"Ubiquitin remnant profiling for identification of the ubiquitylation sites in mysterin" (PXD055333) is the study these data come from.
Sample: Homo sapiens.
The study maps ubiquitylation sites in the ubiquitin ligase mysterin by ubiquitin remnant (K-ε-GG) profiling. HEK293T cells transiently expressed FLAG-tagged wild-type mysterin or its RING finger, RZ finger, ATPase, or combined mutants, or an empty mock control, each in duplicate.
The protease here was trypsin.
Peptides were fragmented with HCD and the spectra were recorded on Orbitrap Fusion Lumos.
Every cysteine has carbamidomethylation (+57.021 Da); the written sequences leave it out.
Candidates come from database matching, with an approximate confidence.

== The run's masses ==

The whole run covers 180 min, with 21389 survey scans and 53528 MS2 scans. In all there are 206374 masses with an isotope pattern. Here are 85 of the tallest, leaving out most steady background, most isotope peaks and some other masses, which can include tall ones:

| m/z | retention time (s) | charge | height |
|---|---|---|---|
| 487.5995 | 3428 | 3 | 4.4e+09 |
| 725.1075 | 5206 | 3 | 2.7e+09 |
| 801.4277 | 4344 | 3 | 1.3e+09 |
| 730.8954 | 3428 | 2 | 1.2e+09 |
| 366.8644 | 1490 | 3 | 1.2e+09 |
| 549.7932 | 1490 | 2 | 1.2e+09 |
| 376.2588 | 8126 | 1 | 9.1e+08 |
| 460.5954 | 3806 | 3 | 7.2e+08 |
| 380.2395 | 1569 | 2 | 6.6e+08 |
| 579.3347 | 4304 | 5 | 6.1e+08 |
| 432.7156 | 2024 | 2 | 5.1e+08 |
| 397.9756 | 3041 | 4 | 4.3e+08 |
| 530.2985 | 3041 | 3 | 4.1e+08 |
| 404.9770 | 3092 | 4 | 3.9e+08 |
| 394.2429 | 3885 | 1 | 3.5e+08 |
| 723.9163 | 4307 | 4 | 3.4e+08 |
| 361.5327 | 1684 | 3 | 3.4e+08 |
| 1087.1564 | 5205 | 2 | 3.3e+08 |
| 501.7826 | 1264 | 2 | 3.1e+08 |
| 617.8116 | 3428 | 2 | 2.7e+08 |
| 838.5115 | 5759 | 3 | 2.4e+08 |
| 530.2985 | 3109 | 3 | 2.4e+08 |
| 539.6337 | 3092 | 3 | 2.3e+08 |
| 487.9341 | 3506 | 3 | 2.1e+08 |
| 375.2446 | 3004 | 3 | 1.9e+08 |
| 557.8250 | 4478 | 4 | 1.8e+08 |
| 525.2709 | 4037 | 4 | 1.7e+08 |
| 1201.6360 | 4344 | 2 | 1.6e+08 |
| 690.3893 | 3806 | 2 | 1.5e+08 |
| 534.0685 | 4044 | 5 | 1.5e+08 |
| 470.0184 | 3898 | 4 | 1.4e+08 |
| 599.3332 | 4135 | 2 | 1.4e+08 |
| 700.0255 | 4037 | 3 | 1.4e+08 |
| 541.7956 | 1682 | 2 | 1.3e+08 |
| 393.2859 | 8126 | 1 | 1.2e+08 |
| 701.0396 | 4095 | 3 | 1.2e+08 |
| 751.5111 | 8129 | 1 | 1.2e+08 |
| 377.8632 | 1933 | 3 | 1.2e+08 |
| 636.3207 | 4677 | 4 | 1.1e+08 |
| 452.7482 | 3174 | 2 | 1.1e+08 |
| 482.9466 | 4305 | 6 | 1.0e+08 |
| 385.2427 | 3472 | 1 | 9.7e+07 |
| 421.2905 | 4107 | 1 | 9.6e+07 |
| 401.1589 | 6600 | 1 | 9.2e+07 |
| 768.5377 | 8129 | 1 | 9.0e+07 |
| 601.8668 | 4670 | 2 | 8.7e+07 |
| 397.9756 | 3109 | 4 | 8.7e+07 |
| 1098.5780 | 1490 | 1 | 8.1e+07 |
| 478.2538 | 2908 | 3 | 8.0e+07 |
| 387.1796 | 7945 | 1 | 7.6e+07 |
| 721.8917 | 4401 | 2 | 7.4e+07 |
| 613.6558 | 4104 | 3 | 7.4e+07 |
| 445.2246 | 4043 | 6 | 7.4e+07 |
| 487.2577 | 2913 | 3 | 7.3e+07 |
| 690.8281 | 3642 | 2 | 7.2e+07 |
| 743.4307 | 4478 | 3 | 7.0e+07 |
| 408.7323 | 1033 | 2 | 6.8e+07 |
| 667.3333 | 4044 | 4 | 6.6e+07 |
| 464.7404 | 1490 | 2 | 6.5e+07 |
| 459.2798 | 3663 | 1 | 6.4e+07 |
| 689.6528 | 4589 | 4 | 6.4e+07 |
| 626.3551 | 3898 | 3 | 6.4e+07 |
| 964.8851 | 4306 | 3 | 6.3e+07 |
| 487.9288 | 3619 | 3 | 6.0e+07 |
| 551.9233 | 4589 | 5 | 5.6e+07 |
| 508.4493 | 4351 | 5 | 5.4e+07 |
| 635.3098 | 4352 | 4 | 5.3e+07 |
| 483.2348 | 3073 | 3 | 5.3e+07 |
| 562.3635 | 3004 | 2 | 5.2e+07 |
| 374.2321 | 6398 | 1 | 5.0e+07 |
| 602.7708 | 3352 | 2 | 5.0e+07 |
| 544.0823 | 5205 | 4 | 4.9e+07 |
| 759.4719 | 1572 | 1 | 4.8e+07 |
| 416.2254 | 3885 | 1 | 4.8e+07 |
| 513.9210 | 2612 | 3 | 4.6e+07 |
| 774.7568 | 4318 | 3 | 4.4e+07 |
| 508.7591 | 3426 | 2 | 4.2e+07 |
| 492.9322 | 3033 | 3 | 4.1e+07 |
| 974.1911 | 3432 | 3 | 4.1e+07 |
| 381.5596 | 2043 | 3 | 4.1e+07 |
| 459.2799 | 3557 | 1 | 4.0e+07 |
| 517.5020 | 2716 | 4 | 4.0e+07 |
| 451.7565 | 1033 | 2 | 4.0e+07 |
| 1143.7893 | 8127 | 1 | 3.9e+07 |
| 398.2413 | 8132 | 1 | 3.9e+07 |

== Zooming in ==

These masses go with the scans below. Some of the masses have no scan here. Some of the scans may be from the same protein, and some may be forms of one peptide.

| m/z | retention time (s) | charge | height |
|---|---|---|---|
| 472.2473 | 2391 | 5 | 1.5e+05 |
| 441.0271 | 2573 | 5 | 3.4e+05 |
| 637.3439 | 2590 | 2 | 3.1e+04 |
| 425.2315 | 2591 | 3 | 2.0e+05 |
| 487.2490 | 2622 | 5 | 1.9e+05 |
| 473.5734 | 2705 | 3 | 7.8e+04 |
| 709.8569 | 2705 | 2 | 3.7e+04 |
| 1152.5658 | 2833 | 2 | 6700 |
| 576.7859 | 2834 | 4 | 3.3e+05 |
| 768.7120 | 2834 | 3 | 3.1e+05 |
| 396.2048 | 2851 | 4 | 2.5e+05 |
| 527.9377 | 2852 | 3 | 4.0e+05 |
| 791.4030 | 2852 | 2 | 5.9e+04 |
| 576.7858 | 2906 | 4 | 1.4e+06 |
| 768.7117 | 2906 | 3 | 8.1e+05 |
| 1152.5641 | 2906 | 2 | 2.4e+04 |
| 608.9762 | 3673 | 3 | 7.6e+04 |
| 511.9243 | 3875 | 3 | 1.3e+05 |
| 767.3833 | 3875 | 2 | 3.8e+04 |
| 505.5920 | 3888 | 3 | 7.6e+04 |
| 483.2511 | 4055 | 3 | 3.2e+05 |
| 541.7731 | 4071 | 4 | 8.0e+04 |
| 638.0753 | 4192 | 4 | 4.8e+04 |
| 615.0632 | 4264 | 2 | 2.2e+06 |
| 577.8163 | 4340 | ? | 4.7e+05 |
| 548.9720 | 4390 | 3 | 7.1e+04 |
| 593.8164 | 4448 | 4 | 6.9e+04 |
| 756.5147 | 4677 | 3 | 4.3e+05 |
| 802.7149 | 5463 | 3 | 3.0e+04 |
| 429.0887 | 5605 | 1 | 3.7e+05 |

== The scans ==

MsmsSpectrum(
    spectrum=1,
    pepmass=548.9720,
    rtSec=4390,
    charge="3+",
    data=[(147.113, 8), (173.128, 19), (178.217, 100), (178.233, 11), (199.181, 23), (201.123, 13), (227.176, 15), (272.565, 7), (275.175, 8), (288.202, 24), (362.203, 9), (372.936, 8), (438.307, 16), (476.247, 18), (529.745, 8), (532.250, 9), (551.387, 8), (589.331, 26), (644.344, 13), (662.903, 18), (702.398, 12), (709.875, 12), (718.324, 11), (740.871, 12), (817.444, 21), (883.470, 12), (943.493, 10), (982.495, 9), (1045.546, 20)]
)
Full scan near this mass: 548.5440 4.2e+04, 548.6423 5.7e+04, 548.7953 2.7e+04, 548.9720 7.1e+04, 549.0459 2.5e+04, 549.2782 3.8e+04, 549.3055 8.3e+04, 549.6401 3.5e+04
Peak labels:
y1	147.113
a2	199.181
b2	227.176
y3	275.175
y4	362.203
y5	476.247
y6	589.331
y11^2	644.344
y12^2	709.875
y8	817.444
b7	943.493
y10	1045.546
Assignment: ILMK[GG]DIDILNSAGK
Confidence in the match: 99%
Protein: SWI/SNF-related matrix-associated actin-dependent regulator of chromatin subfamily A member 5 (SMARCA5, O60264)

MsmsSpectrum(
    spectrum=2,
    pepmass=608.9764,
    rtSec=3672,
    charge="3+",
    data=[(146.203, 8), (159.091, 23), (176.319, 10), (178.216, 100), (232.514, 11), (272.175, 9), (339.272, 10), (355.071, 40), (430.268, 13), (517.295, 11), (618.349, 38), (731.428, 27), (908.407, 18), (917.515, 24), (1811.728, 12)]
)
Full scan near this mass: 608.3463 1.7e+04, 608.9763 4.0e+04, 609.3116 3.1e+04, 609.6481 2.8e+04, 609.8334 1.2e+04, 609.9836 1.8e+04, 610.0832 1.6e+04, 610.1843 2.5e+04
Peak labels:
Imm-W	159.091
y4	430.268
y5	517.295
y6	618.349
y7	731.428
b7	908.407
y8	917.515
Assignment: SAK[GG]SEYQWITSPSVK
Confidence in the match: 90%
Protein: Centrosomal protein of 78 kDa (CEP78, Q5JTW2)

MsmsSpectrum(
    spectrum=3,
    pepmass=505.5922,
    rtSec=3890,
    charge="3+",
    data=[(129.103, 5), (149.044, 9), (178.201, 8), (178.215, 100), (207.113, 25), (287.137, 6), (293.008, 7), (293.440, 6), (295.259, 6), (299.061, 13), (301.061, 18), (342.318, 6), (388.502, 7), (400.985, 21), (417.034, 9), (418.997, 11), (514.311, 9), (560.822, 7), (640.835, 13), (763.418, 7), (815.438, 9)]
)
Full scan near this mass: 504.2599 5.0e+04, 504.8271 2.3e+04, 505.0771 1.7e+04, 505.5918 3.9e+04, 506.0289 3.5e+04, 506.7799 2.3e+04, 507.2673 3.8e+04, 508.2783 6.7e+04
Peak labels:
y1-H2O	129.103
a2	207.113
y9^2	560.822
y10^2	640.835
y6	763.418
Assignment: SFCMLLHLTQHK
Confidence in the match: 90%
Protein: Zinc finger protein 430 (ZNF430, Q9H8G1) (or a close relative)

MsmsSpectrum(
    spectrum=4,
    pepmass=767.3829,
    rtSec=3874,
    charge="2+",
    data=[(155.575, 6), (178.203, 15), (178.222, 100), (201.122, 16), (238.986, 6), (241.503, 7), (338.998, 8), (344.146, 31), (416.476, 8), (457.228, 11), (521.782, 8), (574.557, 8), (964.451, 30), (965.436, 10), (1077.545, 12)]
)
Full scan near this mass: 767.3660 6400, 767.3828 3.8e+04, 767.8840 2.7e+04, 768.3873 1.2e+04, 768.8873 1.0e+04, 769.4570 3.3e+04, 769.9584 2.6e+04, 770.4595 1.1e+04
Peak labels:
a2	201.122
b3	344.146
b4	457.228
y8	964.451
y9	1077.545
Assignment: DIDILNSAGK[GG]MDK
Confidence in the match: 85%
Competing matches: DIDILNSAGKMDK[GG] - 5%
The doubt is over which residue is modified.
Protein: SWI/SNF-related matrix-associated actin-dependent regulator of chromatin subfamily A member 5 (SMARCA5, O60264)

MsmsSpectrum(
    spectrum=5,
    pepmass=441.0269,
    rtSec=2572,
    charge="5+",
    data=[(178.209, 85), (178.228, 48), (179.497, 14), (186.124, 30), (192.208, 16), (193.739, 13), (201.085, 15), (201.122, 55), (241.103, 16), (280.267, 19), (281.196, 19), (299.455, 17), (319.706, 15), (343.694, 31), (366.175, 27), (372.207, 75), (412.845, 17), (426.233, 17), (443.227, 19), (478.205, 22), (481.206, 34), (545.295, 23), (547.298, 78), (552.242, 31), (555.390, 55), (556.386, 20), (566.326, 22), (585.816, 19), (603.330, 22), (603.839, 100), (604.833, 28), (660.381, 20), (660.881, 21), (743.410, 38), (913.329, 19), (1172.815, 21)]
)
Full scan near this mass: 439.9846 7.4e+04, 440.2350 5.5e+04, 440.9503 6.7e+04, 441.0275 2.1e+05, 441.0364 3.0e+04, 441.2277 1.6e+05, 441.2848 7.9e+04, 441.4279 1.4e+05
Peak labels:
a2	201.122
b4^2	241.103
b3	366.175
y5^2	372.207
b4	481.206
y8^2	547.298
b5	552.242
y9^2	603.839
y10^2	660.381
y10^2 13C	660.881
y5	743.410
Assignment: DLHDANTDLIGRHPK[GG]QEK
Confidence in the match: 75%
Competing matches: DLHDANTDLIGRHPKQEK[GG] - 15%
The doubt is over which residue is modified.
Protein: Monocarboxylate transporter 1 (SLC16A1, P53985)

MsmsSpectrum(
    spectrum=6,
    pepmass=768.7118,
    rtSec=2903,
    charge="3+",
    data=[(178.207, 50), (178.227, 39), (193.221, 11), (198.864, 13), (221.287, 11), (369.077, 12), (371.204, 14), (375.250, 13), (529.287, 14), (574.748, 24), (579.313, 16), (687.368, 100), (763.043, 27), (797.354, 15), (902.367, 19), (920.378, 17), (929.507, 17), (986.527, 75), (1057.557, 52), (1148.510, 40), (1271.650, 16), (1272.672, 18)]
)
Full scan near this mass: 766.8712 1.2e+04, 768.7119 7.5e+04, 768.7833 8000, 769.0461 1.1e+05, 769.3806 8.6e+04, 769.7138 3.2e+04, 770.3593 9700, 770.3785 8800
Peak labels:
int(AGK[GG])	371.204
y9^2	529.287
b10^2	574.748
y6	687.368
parent-NH3^3	763.043
b8-H2O	902.367
b8	920.378
y7	929.507
y8	986.527
y9	1057.557
b10	1148.510
y11	1271.650
Assignment: ESKEEETSIDVAGK[GG]PNEVTK
Confidence in the match: 90%
Protein: Monocarboxylate transporter 1 (SLC16A1, P53985)

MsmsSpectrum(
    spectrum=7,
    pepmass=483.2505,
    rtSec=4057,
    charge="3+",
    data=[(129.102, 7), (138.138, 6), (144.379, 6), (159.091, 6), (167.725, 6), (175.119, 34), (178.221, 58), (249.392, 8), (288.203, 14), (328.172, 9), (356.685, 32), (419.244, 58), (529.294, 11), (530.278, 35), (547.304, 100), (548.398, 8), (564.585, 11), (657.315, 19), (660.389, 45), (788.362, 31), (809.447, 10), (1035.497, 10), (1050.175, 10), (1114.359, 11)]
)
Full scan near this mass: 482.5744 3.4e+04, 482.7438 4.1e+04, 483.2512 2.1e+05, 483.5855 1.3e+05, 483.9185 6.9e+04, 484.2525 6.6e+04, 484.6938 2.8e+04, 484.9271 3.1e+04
Peak labels:
y1	175.119
y2	288.203
y3	419.244
y4-H2O	529.294
y4-NH3	530.278
y4	547.304
b5	657.315
y5	660.389
b6	788.362
y8	1035.497
Assignment: IGK[GG]DEMLQMIR
Confidence in the match: 99%
Protein: SWI/SNF-related matrix-associated actin-dependent regulator of chromatin subfamily A member 5 (SMARCA5, O60264)

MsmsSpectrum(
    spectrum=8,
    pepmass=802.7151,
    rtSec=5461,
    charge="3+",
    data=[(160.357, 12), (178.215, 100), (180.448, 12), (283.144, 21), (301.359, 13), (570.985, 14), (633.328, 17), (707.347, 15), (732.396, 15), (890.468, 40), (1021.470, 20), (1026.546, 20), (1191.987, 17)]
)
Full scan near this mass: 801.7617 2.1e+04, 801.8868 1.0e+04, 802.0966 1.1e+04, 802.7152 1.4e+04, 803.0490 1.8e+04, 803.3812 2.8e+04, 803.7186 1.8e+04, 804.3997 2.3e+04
Peak labels:
a2	283.144
y4	633.328
y5	732.396
y7	890.468
Assignment: FYQAEMEELDFISAVEK[GG]SR
Confidence in the match: 60%
Competing matches: something else - 40%
Protein: Serpin B6 (SERPINB6, P35237), if the peptide is right

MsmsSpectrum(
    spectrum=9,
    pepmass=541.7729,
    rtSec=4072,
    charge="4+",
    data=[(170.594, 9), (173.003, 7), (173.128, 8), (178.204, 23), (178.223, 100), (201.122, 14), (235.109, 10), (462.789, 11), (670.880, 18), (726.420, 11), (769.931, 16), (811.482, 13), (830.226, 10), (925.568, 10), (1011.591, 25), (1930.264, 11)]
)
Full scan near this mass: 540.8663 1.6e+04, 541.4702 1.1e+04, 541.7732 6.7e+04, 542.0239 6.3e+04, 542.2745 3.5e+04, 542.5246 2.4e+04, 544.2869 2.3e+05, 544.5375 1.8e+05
Peak labels:
y7^2	462.789
y11^2	670.880
y6	811.482
y8	1011.591
Assignment: ADFSGMSQTDLSLSK[GG]VVHK
Confidence in the match: 55%
Competing matches: something else - 45%
Protein: Serpin B6 (SERPINB6, P35237), if the peptide is right

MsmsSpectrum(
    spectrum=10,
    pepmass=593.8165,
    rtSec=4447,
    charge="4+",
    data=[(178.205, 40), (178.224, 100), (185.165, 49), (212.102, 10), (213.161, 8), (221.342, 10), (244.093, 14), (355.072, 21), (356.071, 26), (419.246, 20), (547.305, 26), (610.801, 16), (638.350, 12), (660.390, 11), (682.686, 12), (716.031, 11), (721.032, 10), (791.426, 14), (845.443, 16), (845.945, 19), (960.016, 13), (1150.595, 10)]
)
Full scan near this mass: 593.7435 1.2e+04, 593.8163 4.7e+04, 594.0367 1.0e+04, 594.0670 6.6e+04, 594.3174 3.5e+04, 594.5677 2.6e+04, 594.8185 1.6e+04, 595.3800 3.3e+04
Compared with scan 7, this peptide measures about 924.51 Da heavier. Recurring here: scan 7's y3, y4 and y5.
Peak labels:
a2	185.165
b2	213.161
y3	419.246
y4	547.305
y5	660.390
y6	791.426
y13^2	845.443
y13^2 13C	845.945
Assignment: LVDQNLNK[GG]IGKDEMLQMIR
Confidence in the match: 70%
Competing matches: LVDQNLNKIGK[GG]DEMLQMIR - 15%
The doubt is over which residue is modified.
Protein: SWI/SNF-related matrix-associated actin-dependent regulator of chromatin subfamily A member 5 (SMARCA5, O60264)

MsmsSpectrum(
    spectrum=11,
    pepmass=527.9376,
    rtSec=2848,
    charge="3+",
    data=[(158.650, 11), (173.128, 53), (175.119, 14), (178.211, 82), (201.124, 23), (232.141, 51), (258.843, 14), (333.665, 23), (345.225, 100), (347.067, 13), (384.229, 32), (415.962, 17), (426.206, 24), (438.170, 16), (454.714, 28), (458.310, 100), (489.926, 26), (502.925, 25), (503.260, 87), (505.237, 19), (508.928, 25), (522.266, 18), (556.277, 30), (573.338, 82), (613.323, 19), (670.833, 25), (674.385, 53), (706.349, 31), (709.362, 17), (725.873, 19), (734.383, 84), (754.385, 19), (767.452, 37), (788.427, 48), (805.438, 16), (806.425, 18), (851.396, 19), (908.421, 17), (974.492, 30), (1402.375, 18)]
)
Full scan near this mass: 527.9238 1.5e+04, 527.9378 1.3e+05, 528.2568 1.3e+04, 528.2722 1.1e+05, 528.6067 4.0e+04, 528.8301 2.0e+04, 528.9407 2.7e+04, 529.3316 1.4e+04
Peak labels:
y1	175.119
y2	232.141
y3	345.225
b7^2	454.714
y4	458.310
b8^2	505.237
parent-NH3^3	522.266
y10^2	556.277
y5	573.338
y6	674.385
y7	788.427
b7	908.421
y9	974.492
Assignment: K[GG]DLHDANTDLIGR
Confidence in the match: 99%
Protein: Monocarboxylate transporter 1 (SLC16A1, P53985)

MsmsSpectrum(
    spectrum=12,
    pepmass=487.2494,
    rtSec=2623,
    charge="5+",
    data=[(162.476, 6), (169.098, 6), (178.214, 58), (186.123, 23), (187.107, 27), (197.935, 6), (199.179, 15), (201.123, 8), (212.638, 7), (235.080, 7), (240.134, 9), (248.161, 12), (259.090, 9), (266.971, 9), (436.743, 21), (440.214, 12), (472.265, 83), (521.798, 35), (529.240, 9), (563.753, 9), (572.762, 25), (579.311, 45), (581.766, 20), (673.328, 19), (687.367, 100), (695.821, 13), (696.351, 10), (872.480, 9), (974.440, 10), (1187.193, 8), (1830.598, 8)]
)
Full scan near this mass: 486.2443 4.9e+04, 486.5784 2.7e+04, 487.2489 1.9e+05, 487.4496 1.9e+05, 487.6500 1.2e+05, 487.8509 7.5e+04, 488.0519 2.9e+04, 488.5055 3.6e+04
Peak labels:
int(GK)	186.123
int(SI)	201.123
b2-H2O	240.134
y2	248.161
int(EE)	259.090
y8^2	436.743
int(PNEV)	440.214
y9^2	472.265
y10^2	521.798
b8-H2O^2	529.240
b9-H2O^2	572.762
y11^2	579.311
b9^2	581.766
y6	687.367
b11^2	695.821
y8	872.480
b7	974.440
Assignment: KESK[GG]EEETSIDVAGKPNEVTK
Confidence in the match: 50%
Competing matches: K[GG]ESKEEETSIDVAGKPNEVTK - 40%
The doubt is over which residue is modified.
Protein: Monocarboxylate transporter 1 (SLC16A1, P53985)

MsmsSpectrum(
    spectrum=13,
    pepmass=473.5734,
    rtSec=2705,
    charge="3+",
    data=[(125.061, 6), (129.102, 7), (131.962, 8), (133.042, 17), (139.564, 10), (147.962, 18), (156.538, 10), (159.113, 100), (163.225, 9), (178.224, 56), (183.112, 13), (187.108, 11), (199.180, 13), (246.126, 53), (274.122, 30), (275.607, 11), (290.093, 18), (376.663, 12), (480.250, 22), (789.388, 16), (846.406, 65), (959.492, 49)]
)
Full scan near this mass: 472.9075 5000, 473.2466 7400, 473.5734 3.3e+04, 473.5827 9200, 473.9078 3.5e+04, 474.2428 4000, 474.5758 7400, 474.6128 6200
Peak labels:
Imm-C(cam)	133.042
a2	159.113
b2	187.108
int(CL-CO)	246.126
int(CL)	274.122
y7^2	480.250
y5	789.388
y6	846.406
y7	959.492
Assignment: SVCLIGDK[GG]EQR
Confidence in the match: 90%
Protein: SWI/SNF-related matrix-associated actin-dependent regulator of chromatin subfamily A member 5 (SMARCA5, O60264)

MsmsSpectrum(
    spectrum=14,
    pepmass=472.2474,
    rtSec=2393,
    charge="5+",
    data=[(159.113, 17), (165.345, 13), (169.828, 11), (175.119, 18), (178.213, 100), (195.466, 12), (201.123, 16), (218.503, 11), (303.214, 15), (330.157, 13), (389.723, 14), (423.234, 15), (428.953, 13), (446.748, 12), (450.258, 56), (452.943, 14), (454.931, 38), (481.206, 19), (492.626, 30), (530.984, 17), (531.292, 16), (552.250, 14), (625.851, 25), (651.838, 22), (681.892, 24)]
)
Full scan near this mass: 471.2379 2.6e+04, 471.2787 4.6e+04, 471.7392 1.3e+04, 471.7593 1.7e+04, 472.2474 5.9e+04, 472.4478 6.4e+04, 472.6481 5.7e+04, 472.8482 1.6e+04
Peak labels:
y1	175.119
a2	201.123
y2	303.214
y6^2	450.258
y10^3	454.931
b4	481.206
y11^3	492.626
y10^2	681.892
Assignment: DLHDANTDLIGRHPK[GG]QEKR
Confidence in the match: 80%
Competing matches: DLHDANTDLIGRHPKQEK[GG]R - 5%
The doubt is over which residue is modified.
Protein: Monocarboxylate transporter 1 (SLC16A1, P53985)

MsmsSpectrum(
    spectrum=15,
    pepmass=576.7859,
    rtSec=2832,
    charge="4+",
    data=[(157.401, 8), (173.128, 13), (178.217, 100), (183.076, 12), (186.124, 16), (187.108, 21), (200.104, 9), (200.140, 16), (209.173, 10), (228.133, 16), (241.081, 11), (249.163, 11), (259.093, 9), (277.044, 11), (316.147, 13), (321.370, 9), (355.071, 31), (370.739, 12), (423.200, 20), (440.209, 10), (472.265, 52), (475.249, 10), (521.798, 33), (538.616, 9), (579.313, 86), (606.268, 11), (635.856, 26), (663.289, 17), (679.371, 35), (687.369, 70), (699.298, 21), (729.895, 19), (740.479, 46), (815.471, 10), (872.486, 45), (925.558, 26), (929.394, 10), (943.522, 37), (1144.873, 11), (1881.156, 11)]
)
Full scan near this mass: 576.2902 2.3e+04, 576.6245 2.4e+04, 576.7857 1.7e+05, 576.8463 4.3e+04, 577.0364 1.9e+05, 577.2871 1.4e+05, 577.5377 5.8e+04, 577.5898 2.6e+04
Peak labels:
int(GK)	186.124
int(VAG)	228.133
int(EE-H2O)	241.081
int(EE)	259.093
y9^2	472.265
y10^2	521.798
y11^2	579.313
y12^2	635.856
y13^2	679.371
y6	687.369
b5-H2O	699.298
y14^2	729.895
y7	815.471
y8	872.486
b7-H2O	929.394
y9	943.522
Assignment: ESK[GG]EEETSIDVAGKPNEVTK
Confidence in the match: 90%
Protein: Monocarboxylate transporter 1 (SLC16A1, P53985)

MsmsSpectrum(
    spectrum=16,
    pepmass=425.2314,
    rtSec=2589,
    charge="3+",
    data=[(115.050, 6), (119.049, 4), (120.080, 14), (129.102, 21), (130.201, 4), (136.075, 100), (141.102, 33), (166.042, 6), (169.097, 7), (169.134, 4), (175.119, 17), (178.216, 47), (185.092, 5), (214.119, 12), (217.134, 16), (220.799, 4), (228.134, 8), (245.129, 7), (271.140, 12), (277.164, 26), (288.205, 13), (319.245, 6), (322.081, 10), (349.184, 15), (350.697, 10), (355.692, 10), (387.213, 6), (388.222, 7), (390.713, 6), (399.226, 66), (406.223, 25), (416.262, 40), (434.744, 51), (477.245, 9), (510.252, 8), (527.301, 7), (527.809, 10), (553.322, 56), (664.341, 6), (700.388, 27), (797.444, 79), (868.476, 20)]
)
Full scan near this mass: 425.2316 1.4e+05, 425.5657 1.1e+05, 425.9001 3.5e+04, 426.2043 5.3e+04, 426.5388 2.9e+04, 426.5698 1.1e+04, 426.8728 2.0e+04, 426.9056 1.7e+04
Peak labels:
Imm-F	120.080
Imm-Y	136.075
int(AP-CO)	141.102
int(AP)	169.097
y1	175.119
int(PF-CO)	217.134
int(PF)	245.129
y4^2	277.164
y2	288.205
y5^2	350.697
y6-NH3^2	390.713
y6^2	399.226
y3	416.262
y7^2	434.744
b3	477.245
y4	553.322
y5	700.388
y6	797.444
y7	868.476
Assignment: YK[GG]APFHQLR
Confidence in the match: 99%
Protein: SWI/SNF-related matrix-associated actin-dependent regulator of chromatin subfamily A member 5 (SMARCA5, O60264) (or a close relative)

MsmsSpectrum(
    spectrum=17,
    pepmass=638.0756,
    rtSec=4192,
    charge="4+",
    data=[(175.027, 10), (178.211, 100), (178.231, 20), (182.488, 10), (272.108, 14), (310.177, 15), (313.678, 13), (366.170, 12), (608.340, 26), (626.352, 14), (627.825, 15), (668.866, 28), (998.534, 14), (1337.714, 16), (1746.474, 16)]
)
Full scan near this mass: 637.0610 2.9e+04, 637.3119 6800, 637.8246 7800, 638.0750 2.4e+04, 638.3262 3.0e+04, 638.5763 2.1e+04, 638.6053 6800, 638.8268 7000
Peak labels:
y2	310.177
b6^2	313.678
y5	608.340
b6	626.352
y10^2	668.866
Assignment: EGKPTIVEEDDPELFK[GG]QAVYK
Confidence in the match: 60%
Competing matches: something else - 40%
Protein: DnaJ homolog subfamily C member 8 (DNAJC8, O75937), if the peptide is right

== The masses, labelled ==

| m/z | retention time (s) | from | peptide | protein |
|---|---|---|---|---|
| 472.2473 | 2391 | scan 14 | DLHDANTDLIGRHPK[GG]QEKR (site uncertain) | SLC16A1 |
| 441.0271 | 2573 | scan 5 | DLHDANTDLIGRHPK[GG]QEK (site uncertain) | SLC16A1 |
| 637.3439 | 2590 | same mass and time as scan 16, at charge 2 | YK[GG]APFHQLR | SMARCA5 (or a close relative) |
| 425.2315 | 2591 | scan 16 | YK[GG]APFHQLR | SMARCA5 (or a close relative) |
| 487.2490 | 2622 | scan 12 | KESK[GG]EEETSIDVAGKPNEVTK (site uncertain) | SLC16A1 |
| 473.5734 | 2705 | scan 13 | SVCLIGDK[GG]EQR | SMARCA5 |
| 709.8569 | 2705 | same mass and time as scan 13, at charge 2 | SVCLIGDK[GG]EQR | SMARCA5 |
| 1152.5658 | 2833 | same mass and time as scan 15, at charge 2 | ESK[GG]EEETSIDVAGKPNEVTK | SLC16A1 |
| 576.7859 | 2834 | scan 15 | ESK[GG]EEETSIDVAGKPNEVTK | SLC16A1 |
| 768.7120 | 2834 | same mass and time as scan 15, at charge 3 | ESK[GG]EEETSIDVAGKPNEVTK | SLC16A1 |
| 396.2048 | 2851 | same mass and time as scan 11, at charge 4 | K[GG]DLHDANTDLIGR | SLC16A1 |
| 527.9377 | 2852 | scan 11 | K[GG]DLHDANTDLIGR | SLC16A1 |
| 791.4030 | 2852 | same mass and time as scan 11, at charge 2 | K[GG]DLHDANTDLIGR | SLC16A1 |
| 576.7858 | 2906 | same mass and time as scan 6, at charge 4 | ESKEEETSIDVAGK[GG]PNEVTK | SLC16A1 |
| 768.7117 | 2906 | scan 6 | ESKEEETSIDVAGK[GG]PNEVTK | SLC16A1 |
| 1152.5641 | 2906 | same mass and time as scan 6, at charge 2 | ESKEEETSIDVAGK[GG]PNEVTK | SLC16A1 |
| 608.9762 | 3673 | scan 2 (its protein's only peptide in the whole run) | SAK[GG]SEYQWITSPSVK | CEP78 (rests on one peptide) |
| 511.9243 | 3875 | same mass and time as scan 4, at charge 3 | DIDILNSAGK[GG]MDK (site uncertain) | SMARCA5 |
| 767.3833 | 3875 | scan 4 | DIDILNSAGK[GG]MDK (site uncertain) | SMARCA5 |
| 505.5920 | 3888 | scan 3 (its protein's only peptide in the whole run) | SFCMLLHLTQHK | ZNF430 (or a close relative) (rests on one peptide) |
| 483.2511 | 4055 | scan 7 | IGK[GG]DEMLQMIR | SMARCA5 |
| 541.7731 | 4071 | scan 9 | ADFSGMSQTDLSLSK[GG]VVHK (uncertain) | SERPINB6, if the peptide is right |
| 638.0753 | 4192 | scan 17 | EGKPTIVEEDDPELFK[GG]QAVYK (uncertain) | DNAJC8, if the peptide is right |
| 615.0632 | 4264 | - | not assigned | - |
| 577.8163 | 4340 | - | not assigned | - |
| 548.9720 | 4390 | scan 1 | ILMK[GG]DIDILNSAGK | SMARCA5 |
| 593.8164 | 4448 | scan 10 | LVDQNLNK[GG]IGKDEMLQMIR (site uncertain) | SMARCA5 |
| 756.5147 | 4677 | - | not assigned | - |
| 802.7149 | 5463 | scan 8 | FYQAEMEELDFISAVEK[GG]SR (uncertain) | SERPINB6, if the peptide is right |
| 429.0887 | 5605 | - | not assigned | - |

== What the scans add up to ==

- Scans 1, 4, 7, 10, 13 and 16: 6 peptides of SWI/SNF-related matrix-associated actin-dependent regulator of chromatin subfamily A member 5 (SMARCA5, O60264). These scans cover residues 257-267, 427-443, 637-655 and 928-936 of its 1052 residues. 1 of the peptides could also come from a close relative.
- Scans 5, 6, 11, 12, 14 and 15: 5 peptides of Monocarboxylate transporter 1 (SLC16A1, P53985). These scans cover residues 224-243 and 459-479 of its 500 residues.